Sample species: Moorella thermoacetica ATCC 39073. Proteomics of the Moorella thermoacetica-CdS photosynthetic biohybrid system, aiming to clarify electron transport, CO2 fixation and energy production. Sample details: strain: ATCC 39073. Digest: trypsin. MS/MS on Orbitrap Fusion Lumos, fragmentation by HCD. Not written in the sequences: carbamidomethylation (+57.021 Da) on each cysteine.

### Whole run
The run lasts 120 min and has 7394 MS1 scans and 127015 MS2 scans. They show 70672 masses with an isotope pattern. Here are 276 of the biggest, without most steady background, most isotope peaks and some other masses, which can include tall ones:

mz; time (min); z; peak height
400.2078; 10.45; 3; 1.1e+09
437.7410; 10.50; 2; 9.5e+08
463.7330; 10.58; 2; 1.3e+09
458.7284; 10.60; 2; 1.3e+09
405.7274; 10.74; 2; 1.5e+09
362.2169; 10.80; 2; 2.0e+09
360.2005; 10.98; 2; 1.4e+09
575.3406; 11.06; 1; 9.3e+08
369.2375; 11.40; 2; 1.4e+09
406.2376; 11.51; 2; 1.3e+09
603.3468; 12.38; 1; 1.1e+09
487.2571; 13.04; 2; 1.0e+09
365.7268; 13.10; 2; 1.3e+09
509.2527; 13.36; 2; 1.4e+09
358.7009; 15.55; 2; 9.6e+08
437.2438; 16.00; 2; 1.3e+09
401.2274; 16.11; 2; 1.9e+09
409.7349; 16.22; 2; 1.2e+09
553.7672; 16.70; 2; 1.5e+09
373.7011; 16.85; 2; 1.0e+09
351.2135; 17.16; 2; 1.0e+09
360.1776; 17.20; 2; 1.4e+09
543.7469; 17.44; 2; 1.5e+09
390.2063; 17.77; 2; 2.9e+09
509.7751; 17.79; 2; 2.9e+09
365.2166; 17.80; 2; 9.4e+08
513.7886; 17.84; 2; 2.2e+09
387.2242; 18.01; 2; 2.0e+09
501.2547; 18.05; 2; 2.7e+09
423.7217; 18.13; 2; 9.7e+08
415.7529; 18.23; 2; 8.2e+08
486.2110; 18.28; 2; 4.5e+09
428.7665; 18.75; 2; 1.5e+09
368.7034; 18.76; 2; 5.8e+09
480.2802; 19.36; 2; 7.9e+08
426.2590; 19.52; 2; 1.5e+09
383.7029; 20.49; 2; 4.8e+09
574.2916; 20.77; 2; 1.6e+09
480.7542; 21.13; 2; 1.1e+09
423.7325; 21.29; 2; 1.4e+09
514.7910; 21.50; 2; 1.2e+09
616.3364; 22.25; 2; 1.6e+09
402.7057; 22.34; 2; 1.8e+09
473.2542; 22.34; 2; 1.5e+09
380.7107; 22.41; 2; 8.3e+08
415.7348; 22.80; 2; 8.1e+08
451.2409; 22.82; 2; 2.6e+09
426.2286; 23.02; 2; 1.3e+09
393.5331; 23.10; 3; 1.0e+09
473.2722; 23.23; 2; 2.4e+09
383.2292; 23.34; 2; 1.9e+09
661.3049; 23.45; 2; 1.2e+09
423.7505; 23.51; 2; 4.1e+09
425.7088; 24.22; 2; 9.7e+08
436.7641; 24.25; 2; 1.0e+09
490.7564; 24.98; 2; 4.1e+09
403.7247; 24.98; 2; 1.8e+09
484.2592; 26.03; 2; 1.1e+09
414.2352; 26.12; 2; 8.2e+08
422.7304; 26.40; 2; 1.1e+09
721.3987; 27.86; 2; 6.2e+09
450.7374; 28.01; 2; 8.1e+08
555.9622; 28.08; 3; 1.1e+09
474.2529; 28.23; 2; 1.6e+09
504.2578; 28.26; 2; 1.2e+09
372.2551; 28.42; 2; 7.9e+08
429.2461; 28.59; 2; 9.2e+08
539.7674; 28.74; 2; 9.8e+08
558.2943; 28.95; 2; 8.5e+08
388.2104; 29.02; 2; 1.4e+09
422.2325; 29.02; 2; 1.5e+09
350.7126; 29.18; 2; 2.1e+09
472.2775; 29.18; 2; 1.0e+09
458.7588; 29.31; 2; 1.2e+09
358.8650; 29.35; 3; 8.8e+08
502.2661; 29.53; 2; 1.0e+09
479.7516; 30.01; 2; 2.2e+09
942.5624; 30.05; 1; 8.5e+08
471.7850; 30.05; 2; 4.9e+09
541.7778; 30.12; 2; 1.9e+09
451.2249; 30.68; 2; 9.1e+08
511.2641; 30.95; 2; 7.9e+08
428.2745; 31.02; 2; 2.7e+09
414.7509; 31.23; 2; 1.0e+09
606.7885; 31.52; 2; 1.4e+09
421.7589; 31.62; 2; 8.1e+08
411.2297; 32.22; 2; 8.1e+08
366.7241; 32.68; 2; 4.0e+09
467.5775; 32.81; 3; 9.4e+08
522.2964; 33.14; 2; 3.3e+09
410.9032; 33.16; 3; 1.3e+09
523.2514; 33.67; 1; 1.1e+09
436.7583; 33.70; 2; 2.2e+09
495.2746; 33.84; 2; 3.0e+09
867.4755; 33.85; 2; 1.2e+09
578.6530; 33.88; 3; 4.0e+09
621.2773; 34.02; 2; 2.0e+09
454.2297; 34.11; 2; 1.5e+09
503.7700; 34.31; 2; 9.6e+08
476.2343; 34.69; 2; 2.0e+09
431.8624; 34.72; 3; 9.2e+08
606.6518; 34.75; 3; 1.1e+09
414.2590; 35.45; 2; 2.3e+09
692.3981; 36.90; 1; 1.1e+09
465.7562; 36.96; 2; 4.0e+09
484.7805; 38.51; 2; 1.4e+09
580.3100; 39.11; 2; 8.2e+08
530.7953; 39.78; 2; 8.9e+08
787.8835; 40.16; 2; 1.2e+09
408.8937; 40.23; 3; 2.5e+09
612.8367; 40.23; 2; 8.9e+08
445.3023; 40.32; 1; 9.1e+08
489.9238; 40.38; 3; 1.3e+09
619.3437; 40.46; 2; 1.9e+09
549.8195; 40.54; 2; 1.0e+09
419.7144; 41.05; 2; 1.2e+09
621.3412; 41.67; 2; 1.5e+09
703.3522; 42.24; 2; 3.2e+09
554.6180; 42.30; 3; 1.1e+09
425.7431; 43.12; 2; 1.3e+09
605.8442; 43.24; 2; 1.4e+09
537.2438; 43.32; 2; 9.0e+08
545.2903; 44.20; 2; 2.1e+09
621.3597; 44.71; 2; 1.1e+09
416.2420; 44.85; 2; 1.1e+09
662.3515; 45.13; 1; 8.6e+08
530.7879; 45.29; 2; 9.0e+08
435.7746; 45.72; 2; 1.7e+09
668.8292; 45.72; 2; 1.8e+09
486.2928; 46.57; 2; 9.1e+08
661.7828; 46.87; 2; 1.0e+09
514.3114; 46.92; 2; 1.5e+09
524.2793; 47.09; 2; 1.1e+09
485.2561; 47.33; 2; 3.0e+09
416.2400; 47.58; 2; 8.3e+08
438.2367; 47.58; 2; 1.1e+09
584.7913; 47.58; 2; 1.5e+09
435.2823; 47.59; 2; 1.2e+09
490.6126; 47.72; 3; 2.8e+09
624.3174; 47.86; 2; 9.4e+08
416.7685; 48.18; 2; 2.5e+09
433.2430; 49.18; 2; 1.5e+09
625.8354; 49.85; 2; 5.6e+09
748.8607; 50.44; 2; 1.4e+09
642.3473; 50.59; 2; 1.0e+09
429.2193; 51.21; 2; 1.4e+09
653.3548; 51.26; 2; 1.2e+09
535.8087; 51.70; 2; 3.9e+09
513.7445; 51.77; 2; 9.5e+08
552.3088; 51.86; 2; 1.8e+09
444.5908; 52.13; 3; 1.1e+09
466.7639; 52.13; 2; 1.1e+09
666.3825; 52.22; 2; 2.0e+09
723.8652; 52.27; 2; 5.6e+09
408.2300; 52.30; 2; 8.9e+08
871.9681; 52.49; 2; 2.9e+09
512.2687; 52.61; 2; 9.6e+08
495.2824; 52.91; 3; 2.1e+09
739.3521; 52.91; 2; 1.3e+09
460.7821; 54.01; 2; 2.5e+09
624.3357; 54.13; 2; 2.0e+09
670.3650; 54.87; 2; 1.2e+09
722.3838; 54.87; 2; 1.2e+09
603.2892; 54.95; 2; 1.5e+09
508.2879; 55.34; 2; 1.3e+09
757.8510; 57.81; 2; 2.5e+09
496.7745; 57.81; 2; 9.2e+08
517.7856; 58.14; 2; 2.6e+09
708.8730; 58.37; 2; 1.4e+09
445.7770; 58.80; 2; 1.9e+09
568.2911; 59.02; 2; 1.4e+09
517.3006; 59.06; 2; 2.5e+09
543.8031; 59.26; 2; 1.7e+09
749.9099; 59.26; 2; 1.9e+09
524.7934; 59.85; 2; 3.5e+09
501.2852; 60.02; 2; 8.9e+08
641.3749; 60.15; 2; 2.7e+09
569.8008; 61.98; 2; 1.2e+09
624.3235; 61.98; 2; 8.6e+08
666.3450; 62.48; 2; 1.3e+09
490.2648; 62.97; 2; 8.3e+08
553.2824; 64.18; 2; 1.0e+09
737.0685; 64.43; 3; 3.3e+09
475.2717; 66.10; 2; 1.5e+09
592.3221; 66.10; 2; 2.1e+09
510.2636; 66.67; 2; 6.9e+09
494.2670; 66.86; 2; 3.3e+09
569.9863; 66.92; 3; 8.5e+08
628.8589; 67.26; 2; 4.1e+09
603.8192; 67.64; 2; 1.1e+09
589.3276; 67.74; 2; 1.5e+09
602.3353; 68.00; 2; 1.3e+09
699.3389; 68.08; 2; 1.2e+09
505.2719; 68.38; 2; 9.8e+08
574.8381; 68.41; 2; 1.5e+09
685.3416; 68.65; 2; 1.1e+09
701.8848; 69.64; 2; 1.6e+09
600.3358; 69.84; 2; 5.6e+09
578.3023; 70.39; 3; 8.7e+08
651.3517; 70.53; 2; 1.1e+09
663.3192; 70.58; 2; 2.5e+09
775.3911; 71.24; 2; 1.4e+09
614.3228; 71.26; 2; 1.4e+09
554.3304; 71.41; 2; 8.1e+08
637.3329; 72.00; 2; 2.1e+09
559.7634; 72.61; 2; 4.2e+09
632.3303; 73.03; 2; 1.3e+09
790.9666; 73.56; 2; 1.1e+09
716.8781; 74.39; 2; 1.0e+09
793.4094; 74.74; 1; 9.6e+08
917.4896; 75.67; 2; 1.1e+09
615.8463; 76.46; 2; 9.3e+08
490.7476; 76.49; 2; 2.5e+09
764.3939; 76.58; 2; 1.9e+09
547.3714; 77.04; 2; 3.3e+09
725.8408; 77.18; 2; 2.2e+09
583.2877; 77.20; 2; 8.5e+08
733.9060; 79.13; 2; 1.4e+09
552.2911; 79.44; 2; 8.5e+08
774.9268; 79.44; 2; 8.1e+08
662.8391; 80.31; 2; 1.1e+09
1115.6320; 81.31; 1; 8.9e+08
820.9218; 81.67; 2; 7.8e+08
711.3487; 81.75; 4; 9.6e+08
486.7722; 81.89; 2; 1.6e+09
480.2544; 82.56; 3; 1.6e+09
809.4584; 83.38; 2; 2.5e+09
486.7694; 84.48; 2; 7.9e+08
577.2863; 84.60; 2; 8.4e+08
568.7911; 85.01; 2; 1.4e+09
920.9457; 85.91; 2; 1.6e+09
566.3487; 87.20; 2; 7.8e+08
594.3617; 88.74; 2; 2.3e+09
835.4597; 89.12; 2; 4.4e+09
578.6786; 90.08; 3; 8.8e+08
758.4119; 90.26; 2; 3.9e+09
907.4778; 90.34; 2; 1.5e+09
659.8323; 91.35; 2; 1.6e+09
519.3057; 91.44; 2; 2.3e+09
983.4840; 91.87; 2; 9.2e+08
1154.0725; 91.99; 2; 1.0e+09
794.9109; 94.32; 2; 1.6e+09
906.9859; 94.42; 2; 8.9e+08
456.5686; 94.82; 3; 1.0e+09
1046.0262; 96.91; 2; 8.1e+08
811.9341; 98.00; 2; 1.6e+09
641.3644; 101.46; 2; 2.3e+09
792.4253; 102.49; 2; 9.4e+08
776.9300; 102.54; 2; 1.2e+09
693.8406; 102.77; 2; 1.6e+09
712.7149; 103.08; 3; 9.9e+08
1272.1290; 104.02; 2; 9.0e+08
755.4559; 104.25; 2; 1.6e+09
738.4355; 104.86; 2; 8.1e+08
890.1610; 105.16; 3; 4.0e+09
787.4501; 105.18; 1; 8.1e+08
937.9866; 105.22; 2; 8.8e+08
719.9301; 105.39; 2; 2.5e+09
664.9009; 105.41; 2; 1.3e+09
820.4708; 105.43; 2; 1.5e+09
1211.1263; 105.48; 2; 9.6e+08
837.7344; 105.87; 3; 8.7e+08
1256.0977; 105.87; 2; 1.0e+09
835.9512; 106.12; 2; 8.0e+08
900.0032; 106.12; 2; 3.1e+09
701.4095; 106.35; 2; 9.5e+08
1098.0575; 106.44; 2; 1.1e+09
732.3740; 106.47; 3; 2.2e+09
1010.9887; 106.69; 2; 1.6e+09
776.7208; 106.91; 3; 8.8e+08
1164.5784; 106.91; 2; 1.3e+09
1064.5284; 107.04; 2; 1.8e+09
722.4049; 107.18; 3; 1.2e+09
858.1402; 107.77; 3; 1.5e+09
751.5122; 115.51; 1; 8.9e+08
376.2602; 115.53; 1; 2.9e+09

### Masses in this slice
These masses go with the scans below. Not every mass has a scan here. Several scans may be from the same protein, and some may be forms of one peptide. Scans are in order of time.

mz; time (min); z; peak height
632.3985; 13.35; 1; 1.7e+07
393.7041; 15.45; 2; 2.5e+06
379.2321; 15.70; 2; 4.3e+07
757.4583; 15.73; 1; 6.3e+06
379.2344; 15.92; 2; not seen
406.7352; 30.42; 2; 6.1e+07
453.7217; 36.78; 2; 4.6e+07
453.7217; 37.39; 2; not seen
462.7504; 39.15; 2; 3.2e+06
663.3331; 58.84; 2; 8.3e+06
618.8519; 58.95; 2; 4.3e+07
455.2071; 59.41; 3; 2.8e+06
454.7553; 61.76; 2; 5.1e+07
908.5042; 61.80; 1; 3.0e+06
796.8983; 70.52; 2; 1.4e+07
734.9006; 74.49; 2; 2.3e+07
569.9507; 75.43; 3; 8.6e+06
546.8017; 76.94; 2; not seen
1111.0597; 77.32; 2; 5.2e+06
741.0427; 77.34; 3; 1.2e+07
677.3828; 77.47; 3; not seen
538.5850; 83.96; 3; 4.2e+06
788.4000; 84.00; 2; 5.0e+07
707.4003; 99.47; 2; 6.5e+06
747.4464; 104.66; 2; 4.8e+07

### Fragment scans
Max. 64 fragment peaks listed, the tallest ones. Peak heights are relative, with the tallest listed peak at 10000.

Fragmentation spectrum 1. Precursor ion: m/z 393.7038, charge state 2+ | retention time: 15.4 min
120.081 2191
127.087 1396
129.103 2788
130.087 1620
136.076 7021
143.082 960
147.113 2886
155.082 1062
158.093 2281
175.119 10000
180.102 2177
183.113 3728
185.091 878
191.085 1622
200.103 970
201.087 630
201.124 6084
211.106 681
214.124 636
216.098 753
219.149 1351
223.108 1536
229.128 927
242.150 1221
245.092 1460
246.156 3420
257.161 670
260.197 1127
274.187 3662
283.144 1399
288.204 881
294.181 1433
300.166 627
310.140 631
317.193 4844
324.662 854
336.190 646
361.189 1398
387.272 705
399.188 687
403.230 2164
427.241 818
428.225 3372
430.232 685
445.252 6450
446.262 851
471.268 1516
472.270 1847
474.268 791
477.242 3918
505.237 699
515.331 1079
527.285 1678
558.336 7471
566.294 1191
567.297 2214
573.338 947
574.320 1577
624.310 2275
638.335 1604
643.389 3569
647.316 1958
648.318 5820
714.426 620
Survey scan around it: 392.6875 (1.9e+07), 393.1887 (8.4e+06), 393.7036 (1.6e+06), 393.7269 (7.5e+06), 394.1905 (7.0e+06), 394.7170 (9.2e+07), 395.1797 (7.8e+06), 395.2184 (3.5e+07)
Explained peaks:
147.113 y1
260.197 y2
446.262 y4
574.320 y6
336.190 y7^2
129.103 y1-18
130.087 y1-17
185.091 a2
Call: DPGAGEIK
Estimated probability: 80%
Not ruled out: none

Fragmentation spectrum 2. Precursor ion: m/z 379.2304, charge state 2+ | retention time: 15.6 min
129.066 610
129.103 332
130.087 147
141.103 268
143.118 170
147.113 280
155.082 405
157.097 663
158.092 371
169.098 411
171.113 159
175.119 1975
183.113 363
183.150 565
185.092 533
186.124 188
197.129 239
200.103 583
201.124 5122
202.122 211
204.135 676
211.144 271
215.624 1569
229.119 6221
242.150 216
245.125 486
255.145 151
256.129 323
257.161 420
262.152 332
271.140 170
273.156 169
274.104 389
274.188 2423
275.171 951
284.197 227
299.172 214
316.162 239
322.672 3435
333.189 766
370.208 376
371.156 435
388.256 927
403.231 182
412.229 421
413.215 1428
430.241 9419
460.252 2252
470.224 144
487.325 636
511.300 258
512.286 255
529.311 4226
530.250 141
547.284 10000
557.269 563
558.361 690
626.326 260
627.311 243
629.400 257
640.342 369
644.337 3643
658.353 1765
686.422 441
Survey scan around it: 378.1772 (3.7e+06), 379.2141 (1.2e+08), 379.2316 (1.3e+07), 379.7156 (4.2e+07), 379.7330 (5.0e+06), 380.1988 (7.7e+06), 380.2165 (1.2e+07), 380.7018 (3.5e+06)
Explained peaks:
147.113 y1
204.135 y2
275.171 y3
388.256 y4
487.325 y5
558.361 y6
629.400 y7
686.422 y8
129.066 b2
200.103 b3
271.140 b4
370.208 b5
129.103 y1-18
130.087 y1-17
186.124 y2-18
257.161 y3-18
Call: AGAAVLAGK
Estimated probability: 90%
Not ruled out: none
Likely also present: VEVPASR/2 at m/z 379.21, with y1 175.119, b2 229.119, y2 262.152, y3 333.189, y4 430.241, y5 529.311, y6 658.353

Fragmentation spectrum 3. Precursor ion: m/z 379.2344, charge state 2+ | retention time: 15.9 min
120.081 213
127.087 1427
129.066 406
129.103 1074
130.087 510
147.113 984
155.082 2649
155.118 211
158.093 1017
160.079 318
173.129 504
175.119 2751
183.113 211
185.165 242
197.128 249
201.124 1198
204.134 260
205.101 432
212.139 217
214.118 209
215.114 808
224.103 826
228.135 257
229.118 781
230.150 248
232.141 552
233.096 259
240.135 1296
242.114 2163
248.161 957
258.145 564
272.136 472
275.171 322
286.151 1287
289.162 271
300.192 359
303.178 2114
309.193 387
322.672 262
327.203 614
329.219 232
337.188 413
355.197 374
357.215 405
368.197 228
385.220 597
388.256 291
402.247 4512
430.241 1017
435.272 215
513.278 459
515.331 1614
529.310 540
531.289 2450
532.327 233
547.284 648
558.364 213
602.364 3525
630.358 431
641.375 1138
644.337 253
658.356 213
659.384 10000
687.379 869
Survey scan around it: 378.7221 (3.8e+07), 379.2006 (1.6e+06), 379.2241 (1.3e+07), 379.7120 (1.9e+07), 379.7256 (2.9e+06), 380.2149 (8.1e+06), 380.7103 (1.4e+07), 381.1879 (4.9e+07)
The same precursor as scan 2 and at about the same time. The peaks in common include that scan's b2, y1, y2, y3, y4 and y6.
Explained peaks:
147.113 y1
204.134 y2
275.171 y3
388.256 y4
558.364 y6
129.066 b2
129.103 y1-18
130.087 y1-17
258.145 y3-17
Call: AGAAVLAGK
Estimated probability: 90%
Not ruled out: none
Likely also present: AGVEINR/2 at m/z 379.71, with y1 175.119, b3 228.135, y2 289.162, y3 402.247, y4 531.289, y5 630.358, y6 687.379

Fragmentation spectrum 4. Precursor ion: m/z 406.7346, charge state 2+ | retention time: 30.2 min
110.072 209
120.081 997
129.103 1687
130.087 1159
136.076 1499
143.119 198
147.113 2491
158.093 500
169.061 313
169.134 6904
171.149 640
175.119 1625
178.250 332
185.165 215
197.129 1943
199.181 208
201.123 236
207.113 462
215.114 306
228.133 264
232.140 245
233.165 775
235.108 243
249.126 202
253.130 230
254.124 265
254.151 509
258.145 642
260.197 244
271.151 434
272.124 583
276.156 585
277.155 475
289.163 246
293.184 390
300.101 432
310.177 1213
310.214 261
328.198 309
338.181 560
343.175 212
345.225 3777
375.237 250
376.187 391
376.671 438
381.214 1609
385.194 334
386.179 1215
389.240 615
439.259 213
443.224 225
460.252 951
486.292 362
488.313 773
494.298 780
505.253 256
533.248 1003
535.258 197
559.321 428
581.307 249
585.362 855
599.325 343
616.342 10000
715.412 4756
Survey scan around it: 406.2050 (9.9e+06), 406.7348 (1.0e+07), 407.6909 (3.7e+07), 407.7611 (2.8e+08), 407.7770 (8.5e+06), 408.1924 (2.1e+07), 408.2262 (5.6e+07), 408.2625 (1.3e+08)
Explained peaks:
175.119 y1
232.140 y2
345.225 y3
460.252 y4
559.321 y5
616.342 y6
715.412 y7
197.129 b2
254.151 b3
158.093 y1-17
215.114 y2-17
328.198 y3-17
443.224 y4-17
169.134 a2
272.124 int. GVD
Call: PVGVDLGR
Estimated probability: 99%
Not ruled out: none

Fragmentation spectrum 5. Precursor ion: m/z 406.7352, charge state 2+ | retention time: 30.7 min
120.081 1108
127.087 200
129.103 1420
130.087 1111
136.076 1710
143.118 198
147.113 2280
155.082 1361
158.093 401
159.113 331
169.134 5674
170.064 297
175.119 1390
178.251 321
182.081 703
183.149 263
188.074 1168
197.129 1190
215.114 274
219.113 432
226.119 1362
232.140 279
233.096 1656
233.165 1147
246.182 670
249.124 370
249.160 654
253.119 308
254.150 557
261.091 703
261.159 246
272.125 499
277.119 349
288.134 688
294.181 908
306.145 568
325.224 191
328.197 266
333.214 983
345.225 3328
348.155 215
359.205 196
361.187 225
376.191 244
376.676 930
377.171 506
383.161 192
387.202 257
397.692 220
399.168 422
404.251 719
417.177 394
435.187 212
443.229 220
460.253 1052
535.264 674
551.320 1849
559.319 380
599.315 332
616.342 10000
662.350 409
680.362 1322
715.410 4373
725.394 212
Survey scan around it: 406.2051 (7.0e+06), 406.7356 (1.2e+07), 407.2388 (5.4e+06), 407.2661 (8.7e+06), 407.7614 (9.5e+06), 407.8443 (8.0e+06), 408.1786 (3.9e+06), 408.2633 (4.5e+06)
Same precursor as scan 4 and at about the same time. The peaks in common include that scan's b3, y1, y2, y3, y4, y5, y6 and y7.
Explained peaks:
175.119 y1
232.140 y2
345.225 y3
460.253 y4
559.319 y5
616.342 y6
715.410 y7
197.129 b2
254.150 b3
158.093 y1-17
215.114 y2-17
328.197 y3-17
443.229 y4-17
599.315 y6-17
169.134 a2
272.125 int. GVD
Call: PVGVDLGR
Estimated probability: 99%
Not ruled out: none

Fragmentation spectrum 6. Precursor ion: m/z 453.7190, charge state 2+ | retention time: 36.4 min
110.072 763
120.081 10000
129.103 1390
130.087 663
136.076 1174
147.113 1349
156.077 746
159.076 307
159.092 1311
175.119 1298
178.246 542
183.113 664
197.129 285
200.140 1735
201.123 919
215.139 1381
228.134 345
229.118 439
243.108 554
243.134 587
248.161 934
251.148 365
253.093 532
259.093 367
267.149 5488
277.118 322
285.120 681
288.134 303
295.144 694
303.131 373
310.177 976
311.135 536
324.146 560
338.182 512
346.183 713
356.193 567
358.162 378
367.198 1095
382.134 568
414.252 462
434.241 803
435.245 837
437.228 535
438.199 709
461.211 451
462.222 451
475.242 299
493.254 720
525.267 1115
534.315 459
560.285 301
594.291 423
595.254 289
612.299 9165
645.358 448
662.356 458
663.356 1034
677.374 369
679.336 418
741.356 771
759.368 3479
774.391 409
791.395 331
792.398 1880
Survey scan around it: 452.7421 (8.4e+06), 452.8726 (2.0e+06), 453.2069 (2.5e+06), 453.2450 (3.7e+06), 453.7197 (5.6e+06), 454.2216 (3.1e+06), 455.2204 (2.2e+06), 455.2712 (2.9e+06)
Explained peaks:
147.113 y1
310.177 y2
367.198 y3
525.267 y5
612.299 y6
759.368 y7
295.144 b2
129.103 y1-18
130.087 y1-17
594.291 y6-18
741.356 y7-18
267.149 a2
159.076 int. SA
303.131 int. SASG
120.081 immonium F
136.076 immonium Y
Call: FFSASGYK
Estimated probability: 90%
Not ruled out: none

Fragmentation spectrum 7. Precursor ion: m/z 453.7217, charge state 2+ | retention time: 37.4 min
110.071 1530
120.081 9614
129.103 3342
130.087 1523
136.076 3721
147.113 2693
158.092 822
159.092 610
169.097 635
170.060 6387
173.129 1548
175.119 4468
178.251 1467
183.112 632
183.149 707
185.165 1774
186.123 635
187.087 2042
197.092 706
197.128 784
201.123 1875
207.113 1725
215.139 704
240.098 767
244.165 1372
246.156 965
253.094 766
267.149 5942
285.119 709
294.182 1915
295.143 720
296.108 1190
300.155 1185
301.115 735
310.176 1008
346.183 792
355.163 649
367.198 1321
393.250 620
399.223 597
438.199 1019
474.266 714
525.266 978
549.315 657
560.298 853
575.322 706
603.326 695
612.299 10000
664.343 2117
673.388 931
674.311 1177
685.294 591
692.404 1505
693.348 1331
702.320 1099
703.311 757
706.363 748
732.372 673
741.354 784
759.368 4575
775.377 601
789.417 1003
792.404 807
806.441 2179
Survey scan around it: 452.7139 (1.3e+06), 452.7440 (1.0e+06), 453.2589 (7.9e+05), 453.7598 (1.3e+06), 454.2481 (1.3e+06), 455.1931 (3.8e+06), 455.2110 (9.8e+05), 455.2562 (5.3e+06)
Same precursor as scan 6. Shared peaks include that scan's b2, y1, y2, y3, y5, y6 and y7.
Explained peaks:
147.113 y1
310.176 y2
367.198 y3
525.266 y5
612.299 y6
759.368 y7
295.143 b2
129.103 y1-18
130.087 y1-17
741.354 y7-18
267.149 a2
120.081 immonium F
136.076 immonium Y
Call: FFSASGYK
Estimated probability: 99%
Not ruled out: none

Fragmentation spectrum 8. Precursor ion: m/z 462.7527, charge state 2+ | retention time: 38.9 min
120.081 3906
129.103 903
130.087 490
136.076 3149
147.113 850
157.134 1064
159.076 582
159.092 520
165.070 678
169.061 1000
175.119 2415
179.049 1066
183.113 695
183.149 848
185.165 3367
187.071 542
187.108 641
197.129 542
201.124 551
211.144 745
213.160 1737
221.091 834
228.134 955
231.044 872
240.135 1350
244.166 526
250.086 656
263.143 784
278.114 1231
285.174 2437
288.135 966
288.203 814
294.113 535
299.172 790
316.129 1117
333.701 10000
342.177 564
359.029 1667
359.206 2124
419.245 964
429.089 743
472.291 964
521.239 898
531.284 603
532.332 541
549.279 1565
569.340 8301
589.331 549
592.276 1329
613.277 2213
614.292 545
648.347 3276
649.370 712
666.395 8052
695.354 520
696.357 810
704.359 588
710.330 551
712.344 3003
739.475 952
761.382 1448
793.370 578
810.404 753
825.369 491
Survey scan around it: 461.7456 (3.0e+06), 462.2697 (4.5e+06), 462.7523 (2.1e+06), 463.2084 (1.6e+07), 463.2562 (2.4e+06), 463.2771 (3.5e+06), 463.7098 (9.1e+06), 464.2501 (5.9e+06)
Explained peaks:
175.119 y1
613.277 y5
712.344 y6
213.160 b2
549.279 y5-64
648.347 y6-64
185.165 a2
120.081 immonium F
Call: VLVSM[Oxidation]FGR
Estimated probability: 90%
Not ruled out: none

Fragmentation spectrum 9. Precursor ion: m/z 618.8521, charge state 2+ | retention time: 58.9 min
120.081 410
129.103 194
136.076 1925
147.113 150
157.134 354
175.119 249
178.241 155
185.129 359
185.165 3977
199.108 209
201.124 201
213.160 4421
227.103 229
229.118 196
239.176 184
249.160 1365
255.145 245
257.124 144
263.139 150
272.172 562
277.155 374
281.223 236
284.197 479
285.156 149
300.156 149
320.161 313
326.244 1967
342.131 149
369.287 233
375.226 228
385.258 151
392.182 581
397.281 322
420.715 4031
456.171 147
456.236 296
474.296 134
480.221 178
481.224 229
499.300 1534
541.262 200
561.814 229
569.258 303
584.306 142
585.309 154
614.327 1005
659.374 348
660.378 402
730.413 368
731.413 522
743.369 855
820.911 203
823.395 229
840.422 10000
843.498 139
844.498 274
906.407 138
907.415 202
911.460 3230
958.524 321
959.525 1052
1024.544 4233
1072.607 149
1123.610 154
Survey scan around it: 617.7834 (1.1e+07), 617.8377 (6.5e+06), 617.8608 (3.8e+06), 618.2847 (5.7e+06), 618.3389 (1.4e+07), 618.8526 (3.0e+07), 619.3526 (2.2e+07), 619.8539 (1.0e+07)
Explained peaks:
175.119 y1
272.172 y2
385.258 y3
499.300 y4
614.327 y5
743.369 y6
840.422 y7
420.715 y7^2
911.460 y8
456.236 y8^2
1024.544 y9
1123.610 y10
213.160 b2
326.244 b3
397.281 b4
255.145 y2-17
823.395 y7-17
185.165 a2
369.287 a4
157.134 int. LA-28
185.129 int. LA
199.108 int. PE-28
227.103 int. PE
284.197 int. VLA
342.131 int. PED
456.171 int. PEDN
569.258 int. PEDNL
Call: LVLAPEDNLPR
Estimated probability: 99%
Not ruled out: none

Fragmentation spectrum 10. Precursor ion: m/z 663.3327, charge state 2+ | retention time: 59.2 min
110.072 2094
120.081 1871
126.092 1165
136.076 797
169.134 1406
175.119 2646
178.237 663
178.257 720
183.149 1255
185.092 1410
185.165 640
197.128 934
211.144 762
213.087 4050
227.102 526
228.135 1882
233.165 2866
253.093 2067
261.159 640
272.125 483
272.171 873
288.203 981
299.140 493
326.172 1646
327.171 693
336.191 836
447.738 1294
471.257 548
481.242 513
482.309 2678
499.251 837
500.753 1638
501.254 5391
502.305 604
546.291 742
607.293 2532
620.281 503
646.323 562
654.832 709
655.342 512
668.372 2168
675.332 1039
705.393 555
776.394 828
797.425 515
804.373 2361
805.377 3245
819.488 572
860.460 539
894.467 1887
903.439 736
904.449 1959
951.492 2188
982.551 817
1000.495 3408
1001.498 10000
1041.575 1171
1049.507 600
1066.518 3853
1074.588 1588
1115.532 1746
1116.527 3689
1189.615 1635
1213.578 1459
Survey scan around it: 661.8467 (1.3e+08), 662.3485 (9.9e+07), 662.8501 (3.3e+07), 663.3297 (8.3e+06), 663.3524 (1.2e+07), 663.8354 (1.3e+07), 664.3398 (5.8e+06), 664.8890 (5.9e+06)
Explained peaks:
175.119 y1
546.291 y4
675.332 y5
804.373 y6
903.439 y7
1000.495 y8
500.753 y8^2
1115.532 y9
211.144 b2
326.172 b3
183.149 a2
Call: LPDPVEEEIER
Estimated probability: 99%
Not ruled out: none

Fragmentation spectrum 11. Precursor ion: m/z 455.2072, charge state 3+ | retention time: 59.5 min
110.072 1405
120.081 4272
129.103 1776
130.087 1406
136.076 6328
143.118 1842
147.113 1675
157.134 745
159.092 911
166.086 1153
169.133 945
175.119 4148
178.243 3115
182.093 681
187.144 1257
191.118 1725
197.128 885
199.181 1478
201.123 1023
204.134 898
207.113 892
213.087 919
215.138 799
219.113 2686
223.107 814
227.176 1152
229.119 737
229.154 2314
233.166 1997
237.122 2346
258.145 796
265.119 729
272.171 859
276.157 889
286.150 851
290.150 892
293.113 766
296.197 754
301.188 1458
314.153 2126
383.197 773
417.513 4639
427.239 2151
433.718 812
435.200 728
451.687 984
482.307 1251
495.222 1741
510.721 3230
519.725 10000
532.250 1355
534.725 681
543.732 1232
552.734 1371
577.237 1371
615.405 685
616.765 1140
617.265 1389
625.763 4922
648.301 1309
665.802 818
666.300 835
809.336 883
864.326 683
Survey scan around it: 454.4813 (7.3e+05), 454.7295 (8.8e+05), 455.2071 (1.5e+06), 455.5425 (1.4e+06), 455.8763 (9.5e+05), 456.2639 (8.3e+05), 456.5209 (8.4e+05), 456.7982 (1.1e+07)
Explained peaks:
175.119 y1
519.725 y8^2
577.237 y9^2
625.763 y10^2
417.513 y10^3
286.150 y2-18
510.721 y8-18^2
616.765 y10-18^2
617.265 y10-18^2 iso1
Call: LPDPVEEEIER and a calcium ion in place of two protons (+37.947 Da), position not fixed by the fragments
Estimated probability: 40%
Not ruled out: none

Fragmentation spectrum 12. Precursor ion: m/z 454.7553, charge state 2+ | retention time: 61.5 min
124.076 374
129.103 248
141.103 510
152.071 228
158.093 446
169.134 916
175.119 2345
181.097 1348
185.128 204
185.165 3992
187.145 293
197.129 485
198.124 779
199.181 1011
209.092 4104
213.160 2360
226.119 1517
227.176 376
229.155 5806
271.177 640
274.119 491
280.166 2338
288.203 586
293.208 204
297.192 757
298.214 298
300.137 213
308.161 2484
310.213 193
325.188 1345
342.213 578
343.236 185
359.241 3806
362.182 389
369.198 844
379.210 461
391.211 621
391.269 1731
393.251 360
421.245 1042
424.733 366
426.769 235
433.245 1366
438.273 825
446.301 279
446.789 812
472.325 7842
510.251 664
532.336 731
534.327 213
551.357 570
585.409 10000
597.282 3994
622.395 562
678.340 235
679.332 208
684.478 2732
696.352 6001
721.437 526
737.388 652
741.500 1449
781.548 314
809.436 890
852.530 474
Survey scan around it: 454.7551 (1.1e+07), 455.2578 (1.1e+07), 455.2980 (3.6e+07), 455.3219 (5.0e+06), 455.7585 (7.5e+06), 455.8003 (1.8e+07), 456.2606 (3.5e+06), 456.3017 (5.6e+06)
Against scan 8, the neutral mass is about 15.99 Da lighter. Shared peaks include that scan's b2 and y1. Shifted by that mass: that scan's y5 to 597.282, y6 to 696.352.
Explained peaks:
175.119 y1
379.210 y3
510.251 y4
597.282 y5
696.352 y6
809.436 y7
213.160 b2
158.093 y1-17
362.182 y3-17
678.340 y6-18
185.165 a2
Call: VLVSMFGR
Estimated probability: 99%
Not ruled out: none

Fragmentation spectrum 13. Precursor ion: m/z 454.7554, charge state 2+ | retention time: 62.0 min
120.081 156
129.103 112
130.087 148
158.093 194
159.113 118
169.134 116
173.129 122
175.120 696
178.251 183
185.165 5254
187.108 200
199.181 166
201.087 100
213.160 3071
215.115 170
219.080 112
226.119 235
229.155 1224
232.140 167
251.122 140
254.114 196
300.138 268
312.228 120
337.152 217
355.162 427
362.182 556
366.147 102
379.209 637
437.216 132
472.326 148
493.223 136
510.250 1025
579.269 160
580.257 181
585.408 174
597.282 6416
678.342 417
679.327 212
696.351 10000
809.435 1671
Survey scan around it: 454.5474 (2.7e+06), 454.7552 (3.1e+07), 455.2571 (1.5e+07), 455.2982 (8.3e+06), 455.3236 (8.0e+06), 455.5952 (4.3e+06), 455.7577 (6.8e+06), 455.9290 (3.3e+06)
Same precursor as scan 12 and at about the same time. Shared peaks include that scan's b2, y1, y3, y4, y5, y6 and y7.
Explained peaks:
175.120 y1
232.140 y2
379.209 y3
510.250 y4
597.282 y5
696.351 y6
809.435 y7
213.160 b2
312.228 b3
158.093 y1-17
215.115 y2-17
362.182 y3-17
493.223 y4-17
579.269 y5-18
580.257 y5-17
678.342 y6-18
679.327 y6-17
185.165 a2
159.113 int. VS-28
187.108 int. VS
219.080 int. SM
366.147 int. SMF
120.081 immonium F
Call: VLVSMFGR
Estimated probability: 99%
Not ruled out: none

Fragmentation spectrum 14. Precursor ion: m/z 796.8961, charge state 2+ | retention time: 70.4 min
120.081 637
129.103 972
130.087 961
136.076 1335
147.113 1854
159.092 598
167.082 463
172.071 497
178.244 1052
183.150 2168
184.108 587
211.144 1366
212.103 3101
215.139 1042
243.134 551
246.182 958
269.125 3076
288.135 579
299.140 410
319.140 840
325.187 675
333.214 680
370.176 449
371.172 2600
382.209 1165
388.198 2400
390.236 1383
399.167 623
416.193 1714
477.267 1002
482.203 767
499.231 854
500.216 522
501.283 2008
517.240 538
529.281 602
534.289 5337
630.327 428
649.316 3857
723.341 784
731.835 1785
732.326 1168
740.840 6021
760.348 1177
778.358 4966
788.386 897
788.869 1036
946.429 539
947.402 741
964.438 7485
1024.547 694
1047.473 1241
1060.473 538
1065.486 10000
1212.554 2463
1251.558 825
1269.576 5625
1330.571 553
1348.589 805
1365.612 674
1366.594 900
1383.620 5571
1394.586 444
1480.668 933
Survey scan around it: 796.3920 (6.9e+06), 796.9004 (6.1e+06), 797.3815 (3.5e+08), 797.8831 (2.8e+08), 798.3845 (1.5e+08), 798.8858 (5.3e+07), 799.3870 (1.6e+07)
Explained peaks:
147.113 y1
1024.547 y10
243.134 b2
129.103 y1-18
130.087 y1-17
215.139 a2
788.386 p-17^2
136.076 immonium Y
Call: EIYYSTISSGTLMK
Estimated probability: 60%
Not ruled out: none
Likely also present: LPNGFTWEDGSGSVK/2 at m/z 797.38, with b2 211.144, y2 246.182, b3 325.187, y3 333.214, b4 382.209, y4 390.236, y5 477.267, b5 529.281, y6 534.289, b6 630.327, y7 649.316, y8 778.358, y9 964.438, b9 1060.473, y10 1065.486, y11 1212.554, y12 1269.576, b13 1348.589, y13 1383.620, y14 1480.668

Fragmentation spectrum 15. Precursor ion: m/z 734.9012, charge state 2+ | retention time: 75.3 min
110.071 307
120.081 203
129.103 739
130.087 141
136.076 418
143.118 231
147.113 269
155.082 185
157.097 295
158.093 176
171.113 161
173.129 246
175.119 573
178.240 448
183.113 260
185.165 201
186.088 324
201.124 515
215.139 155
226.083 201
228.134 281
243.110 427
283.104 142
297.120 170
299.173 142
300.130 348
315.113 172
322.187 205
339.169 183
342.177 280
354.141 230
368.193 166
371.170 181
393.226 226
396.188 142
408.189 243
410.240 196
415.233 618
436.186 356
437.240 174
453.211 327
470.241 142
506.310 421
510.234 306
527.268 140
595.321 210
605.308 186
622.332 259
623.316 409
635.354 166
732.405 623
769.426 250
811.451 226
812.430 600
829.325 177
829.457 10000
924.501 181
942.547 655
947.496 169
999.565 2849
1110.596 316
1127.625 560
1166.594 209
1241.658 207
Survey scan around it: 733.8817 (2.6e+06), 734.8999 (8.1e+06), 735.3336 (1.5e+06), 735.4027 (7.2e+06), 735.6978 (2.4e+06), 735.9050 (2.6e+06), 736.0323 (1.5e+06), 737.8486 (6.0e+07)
Explained peaks:
175.119 y1
322.187 y2
393.226 y3
506.310 y4
635.354 y5
732.405 y6
829.457 y7
415.233 y7^2
942.547 y8
999.565 y9
1127.625 y10
1241.658 y11
157.097 b2
228.134 b3
342.177 b4
470.241 b5
158.093 y1-17
811.451 y7-18
812.430 y7-17
1110.596 y10-17
453.211 b5-17
510.234 b6-17
622.332 b7-18
623.316 b7-17
129.103 a2
143.118 int. VA-28
171.113 int. VA
186.088 int. AN
243.110 int. NQ
299.173 int. QGL
300.130 int. NQG
371.170 int. ANQG
437.240 int. LPPE
120.081 immonium F
Call: GVANQGLPPELAFR
Estimated probability: 99%
Not ruled out: none

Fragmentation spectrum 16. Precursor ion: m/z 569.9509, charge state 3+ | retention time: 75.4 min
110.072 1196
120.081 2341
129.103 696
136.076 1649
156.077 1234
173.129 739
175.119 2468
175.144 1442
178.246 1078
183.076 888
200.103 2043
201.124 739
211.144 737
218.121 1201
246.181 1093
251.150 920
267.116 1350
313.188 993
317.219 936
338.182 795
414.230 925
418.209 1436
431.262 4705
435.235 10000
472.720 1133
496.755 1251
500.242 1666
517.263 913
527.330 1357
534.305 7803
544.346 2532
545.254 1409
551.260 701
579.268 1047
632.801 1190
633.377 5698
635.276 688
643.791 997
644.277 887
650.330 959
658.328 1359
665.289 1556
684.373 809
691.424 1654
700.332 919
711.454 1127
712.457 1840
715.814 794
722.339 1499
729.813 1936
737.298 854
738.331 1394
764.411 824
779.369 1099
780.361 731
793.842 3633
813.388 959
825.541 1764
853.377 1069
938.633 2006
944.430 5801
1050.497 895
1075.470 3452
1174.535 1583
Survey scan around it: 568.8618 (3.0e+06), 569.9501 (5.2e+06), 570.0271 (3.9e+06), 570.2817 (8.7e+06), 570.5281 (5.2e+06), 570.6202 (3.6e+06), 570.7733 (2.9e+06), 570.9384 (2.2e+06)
Explained peaks:
175.119 y1
338.182 y2
435.235 y3
218.121 y3^2
534.305 y4
633.377 y5
764.411 y6
1050.497 y9
545.254 b4
944.430 b8
472.720 b8^2
1075.470 b9
1174.535 b10
418.209 y3-17
267.116 a2
251.150 int. LH
110.072 immonium H
136.076 immonium Y
Call: MYLHIGNDMVVPYR
Estimated probability: 99%
Not ruled out: none

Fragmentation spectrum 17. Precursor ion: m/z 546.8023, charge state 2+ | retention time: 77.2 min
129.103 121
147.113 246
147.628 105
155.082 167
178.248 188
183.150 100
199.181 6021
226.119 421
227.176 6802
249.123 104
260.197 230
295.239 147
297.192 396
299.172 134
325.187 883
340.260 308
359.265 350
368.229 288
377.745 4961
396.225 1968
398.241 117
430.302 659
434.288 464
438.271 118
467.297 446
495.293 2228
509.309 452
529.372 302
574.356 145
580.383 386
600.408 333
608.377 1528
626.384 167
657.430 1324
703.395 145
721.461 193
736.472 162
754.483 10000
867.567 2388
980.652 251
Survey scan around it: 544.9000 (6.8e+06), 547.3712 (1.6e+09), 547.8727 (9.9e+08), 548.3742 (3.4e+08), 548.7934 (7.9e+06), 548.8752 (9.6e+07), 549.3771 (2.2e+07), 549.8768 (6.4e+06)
Explained peaks:
147.113 y1
574.356 y5
703.395 y6
129.103 y1-18
249.123 a2
Call: EFLEILNSK
Estimated probability: 45%
Not ruled out: EFLELLNSK, probability 45%
Mass alone cannot separate the I and L versions.
Likely also present: IIIPGAVAVLK/2 at m/z 547.37, with b2 227.176, y2 260.197, b3 340.260, y3 359.265, y4 430.302, y5 529.372, y6 600.408, y7 657.430, y8 754.483, y9 867.567, y10 980.652

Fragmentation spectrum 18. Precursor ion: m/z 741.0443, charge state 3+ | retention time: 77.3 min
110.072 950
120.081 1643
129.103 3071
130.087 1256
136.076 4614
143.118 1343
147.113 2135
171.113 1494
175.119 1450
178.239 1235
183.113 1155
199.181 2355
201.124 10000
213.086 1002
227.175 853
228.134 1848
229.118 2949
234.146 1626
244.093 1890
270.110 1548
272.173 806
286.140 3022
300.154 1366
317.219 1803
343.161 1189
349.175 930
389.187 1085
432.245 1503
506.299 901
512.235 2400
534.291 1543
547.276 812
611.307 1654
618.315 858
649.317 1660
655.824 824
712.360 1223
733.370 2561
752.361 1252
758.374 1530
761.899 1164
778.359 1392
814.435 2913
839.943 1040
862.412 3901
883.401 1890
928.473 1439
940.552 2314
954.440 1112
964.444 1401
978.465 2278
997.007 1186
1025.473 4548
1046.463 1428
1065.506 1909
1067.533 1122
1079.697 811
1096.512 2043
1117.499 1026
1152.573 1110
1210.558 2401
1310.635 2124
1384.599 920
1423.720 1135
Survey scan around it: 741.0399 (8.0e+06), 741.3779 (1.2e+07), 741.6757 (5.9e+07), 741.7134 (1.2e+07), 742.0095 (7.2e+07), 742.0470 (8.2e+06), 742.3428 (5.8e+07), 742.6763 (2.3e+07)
Explained peaks:
147.113 y1
317.219 y3
432.245 y4
547.276 y5
618.315 y6
814.435 y8
928.473 y9
1152.573 y11
1310.635 y13
655.824 y13^2
1423.720 y14
712.360 y14^2
761.899 y15^2
839.943 y17^2
997.007 y21^2
229.118 b2
286.140 b3
129.103 y1-18
130.087 y1-17
201.124 a2
228.134 int. AGV
244.093 int. GAD
343.161 int. DAGV
110.072 immonium H
Call: DLGADAGVVISASHNPVADN[Deamidated]GIK
Estimated probability: 99%
Not ruled out: none

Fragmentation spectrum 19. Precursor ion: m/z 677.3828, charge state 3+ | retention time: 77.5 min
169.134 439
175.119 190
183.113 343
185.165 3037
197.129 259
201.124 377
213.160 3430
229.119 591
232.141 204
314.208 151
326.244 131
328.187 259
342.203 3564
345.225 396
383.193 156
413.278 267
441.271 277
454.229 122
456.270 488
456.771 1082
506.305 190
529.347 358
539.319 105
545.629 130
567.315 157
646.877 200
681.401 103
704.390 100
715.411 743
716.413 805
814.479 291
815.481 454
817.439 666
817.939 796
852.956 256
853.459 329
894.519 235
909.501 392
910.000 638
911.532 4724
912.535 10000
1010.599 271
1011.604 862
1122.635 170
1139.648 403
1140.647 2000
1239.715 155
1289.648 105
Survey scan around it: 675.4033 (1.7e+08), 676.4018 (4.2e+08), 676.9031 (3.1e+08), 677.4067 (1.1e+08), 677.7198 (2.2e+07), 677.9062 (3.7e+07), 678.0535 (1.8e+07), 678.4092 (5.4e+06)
Compared with scan 9, this peptide measures about 793.44 Da heavier. The peaks in common include that scan's b2, b3 and y1. Moved by the same mass, divided by the ion's charge: scan 9's y7^2 to 817.439 (y15^2 here), y8^2 to 852.956 (y16^2 here).
Explained peaks:
175.119 y1
232.141 y2
345.225 y3
715.411 y7
646.877 y12^2
704.390 y13^2
817.439 y15^2
852.956 y16^2
909.501 y17^2
213.160 b2
326.244 b3
185.165 a2
328.187 int. VDL
817.939 y15^2 iso1
853.459 y16^2 iso1
910.000 y17^2 iso1
Call: LVLAPEDNLPRPVGVDLGR
Estimated probability: 99%
Not ruled out: none
Likely also present: IVEVPVGEALIGR/2 at m/z 676.40, with b3 342.203, b4 441.271, y5 529.347, y8 814.479, y9 911.532, y10 1010.599, y11 1139.648

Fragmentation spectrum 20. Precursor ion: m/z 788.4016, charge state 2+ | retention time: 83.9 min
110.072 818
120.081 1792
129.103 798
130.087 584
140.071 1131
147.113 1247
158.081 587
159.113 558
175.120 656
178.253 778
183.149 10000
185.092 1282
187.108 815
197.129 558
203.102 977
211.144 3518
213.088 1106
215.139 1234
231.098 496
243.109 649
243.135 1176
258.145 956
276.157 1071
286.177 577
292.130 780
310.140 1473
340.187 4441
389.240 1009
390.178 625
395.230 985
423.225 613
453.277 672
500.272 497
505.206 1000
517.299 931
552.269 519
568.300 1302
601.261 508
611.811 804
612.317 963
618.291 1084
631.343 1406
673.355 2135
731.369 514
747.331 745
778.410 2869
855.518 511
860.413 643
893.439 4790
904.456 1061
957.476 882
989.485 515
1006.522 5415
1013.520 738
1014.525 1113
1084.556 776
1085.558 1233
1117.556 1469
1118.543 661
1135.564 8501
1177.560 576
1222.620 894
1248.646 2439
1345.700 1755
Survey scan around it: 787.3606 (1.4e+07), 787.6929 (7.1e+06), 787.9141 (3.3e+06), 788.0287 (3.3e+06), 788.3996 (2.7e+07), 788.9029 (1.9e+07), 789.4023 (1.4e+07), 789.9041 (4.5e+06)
Explained peaks:
147.113 y1
276.157 y2
389.240 y3
517.299 y4
631.343 y5
778.410 y6
893.439 y7
1006.522 y8
1135.564 y9
1248.646 y10
1345.700 y11
673.355 y11^2
231.098 b2
129.103 y1-18
130.087 y1-17
258.145 y2-18
500.272 y4-17
1117.556 y9-18
1118.543 y9-17
213.088 b2-18
310.140 b3-18
423.225 b4-18
552.269 b5-18
203.102 a2
183.149 int. PI-28
211.144 int. PI
215.139 int. IE-28
243.109 int. NQ
243.135 int. IE
340.187 int. PIE
390.178 int. FNQ
505.206 int. DFNQ
568.300 int. PIELD
120.081 immonium F
Call: ETPIELDFNQIEK
Estimated probability: 99%
Not ruled out: none

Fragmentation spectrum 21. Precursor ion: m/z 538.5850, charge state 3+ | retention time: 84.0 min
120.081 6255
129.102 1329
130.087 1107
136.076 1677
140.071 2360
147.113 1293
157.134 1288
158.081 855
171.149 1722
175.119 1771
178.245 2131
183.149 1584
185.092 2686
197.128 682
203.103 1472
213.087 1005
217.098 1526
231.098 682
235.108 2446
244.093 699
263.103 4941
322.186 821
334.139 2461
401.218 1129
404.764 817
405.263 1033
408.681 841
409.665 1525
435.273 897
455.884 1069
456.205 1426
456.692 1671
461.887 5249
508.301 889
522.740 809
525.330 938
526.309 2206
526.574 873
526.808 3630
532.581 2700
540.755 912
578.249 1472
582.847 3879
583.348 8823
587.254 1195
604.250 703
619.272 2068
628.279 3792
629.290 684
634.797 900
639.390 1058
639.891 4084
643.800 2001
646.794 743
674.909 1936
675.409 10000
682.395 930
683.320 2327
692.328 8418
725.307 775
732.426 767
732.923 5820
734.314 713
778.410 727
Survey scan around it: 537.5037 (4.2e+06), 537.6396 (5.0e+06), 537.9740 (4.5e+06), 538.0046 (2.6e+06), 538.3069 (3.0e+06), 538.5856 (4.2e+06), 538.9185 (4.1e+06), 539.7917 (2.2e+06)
Relative to scan 20, the neutral mass is about 37.94 Da heavier. The peaks in common include scan 20's b2, y1 and y6. Shifted by that mass, divided by the ion's charge: scan 20's y11^2 to 692.328.
Explained peaks:
147.113 y1
778.410 y6
522.740 y8^2
587.254 y9^2
643.800 y10^2
692.328 y11^2
461.887 y11^3
231.098 b2
129.102 y1-18
130.087 y1-17
578.249 y9-18^2
634.797 y10-18^2
683.320 y11-18^2
213.087 b2-18
203.103 a2
532.581 p-18^3
120.081 immonium F
Call: ETPIELDFNQIEK with a calcium ion in place of two protons (+37.947 Da); the site is not settled
Estimated probability: 90%
Not ruled out: none

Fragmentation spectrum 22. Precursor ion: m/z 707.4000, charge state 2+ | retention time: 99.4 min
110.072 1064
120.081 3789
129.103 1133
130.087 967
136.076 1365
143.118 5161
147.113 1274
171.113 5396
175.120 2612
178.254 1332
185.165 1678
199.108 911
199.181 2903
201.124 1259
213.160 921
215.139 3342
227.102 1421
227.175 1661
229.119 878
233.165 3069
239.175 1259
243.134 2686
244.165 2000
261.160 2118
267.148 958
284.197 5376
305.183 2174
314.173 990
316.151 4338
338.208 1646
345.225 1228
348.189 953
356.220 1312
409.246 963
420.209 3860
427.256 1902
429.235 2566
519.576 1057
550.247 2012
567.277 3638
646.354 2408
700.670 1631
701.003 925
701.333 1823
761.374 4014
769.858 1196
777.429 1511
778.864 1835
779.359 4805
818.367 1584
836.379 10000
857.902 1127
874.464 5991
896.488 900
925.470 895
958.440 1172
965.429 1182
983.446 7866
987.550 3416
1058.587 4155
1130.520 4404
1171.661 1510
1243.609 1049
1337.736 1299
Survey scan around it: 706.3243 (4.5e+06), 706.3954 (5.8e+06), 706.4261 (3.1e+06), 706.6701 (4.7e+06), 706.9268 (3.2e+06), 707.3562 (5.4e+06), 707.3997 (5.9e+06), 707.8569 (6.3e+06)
Explained peaks:
175.120 y1
646.354 y6
761.374 y7
874.464 y8
987.550 y9
1058.587 y10
1171.661 y11
243.134 b2
356.220 b3
427.256 b4
338.208 b3-18
409.246 b4-18
215.139 a2
Call: EIIAILDLETAGR
Estimated probability: 99%
Not ruled out: none
Likely also present: AVLFFGPDFDGTK/2 at m/z 707.36, with y1 147.113, b2 171.113, b3 284.197, y3 305.183, y4 420.209, y5 567.277, y7 779.359, y8 836.379, y9 983.446, y10 1130.520, y11 1243.609

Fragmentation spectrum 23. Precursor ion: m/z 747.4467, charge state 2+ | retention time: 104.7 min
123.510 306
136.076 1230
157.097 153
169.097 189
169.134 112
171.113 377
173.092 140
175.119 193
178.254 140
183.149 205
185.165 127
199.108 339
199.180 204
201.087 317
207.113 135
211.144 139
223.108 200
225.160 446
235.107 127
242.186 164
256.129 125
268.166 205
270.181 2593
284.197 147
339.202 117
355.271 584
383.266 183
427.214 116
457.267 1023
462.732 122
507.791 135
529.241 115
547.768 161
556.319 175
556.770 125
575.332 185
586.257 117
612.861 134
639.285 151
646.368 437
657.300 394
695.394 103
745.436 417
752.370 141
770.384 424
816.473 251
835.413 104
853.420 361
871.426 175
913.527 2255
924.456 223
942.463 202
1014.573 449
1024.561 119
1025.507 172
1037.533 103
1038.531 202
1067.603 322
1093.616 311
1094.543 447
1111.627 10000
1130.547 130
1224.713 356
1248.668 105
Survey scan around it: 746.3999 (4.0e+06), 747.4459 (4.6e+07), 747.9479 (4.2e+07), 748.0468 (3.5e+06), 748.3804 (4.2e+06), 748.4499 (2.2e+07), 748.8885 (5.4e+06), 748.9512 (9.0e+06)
Explained peaks:
175.119 y1
575.332 y4
646.368 y5
745.436 y6
816.473 y7
913.527 y8
457.267 y8^2
1014.573 y9
507.791 y9^2
1111.627 y10
556.319 y10^2
1224.713 y11
612.861 y11^2
157.097 b2
270.181 b3
383.266 b4
1093.616 y10-18
242.186 a3
355.271 a4
169.097 int. PA
171.113 int. GI
183.149 int. IP-28
199.108 int. PT
211.144 int. IP
268.166 int. PAV
284.197 int. GII
339.202 int. PAVA
Call: VGIIPTPAVAWLTR
Estimated probability: 99%
Not ruled out: none

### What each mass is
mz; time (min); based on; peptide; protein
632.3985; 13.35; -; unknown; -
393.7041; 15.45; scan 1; DPGAGEIK (uncertain); YaaB (Q2RMJ3), if the peptide is right
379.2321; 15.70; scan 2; AGAAVLAGK; glmM
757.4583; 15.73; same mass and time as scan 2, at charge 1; AGAAVLAGK; glmM
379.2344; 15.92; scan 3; AGAAVLAGK; glmM
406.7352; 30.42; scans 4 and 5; PVGVDLGR; glmM
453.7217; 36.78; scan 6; FFSASGYK; glmM
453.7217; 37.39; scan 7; FFSASGYK; glmM
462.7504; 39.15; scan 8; VLVSM[Oxidation]FGR; nusG
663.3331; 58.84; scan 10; LPDPVEEEIER; glmM
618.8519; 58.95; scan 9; LVLAPEDNLPR; glmM
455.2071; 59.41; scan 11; LPDPVEEEIER with a calcium ion in place of two protons (+37.947 Da); the site is not settled (only a guess); glmM, if the peptide is right
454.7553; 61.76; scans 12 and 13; VLVSMFGR; nusG
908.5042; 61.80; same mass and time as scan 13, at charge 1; VLVSMFGR; nusG
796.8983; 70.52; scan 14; EIYYSTISSGTLMK (uncertain); YaaB (Q2RMJ3), if the peptide is right
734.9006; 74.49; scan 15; GVANQGLPPELAFR; glmM
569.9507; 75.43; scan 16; MYLHIGNDMVVPYR; YaaB (Q2RMJ3)
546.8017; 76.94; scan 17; EFLEILNSK (I or L uncertain); YaaB (Q2RMJ3)
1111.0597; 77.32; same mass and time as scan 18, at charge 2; DLGADAGVVISASHNPVADN[Deamidated]GIK; glmM
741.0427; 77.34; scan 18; DLGADAGVVISASHNPVADN[Deamidated]GIK; glmM
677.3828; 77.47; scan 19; LVLAPEDNLPRPVGVDLGR; glmM
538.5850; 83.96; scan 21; ETPIELDFNQIEK with a calcium ion in place of two protons (+37.947 Da); the site is not settled; nusG
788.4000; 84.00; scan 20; ETPIELDFNQIEK; nusG
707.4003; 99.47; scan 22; EIIAILDLETAGR; YaaB (Q2RMJ3)
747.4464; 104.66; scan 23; VGIIPTPAVAWLTR; glmM

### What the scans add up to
- Scans 2, 3, 4, 5, 6, 7, 9, 10, 15, 18, 19 and 23: 9 peptides of Phosphoglucosamine mutase (glmM, Q2RGA6). These scans cover residues 12-25, 29-37 and 74-148 of its 444 residues. Scan 11 may belong here too.
- Scans 8, 12, 13, 20 and 21: 2 peptides of Transcription termination/antitermination protein NusG (nusG, Q2RFN4). These scans cover residues 153-173 of its 175 residues.
- Scans 16, 17 and 22: 3 peptides of YaaB (Moth_0006, Q2RMJ3). These scans cover residues 1-27 and 33-41 of its 83 residues. Scans 1 and 14 may belong here too.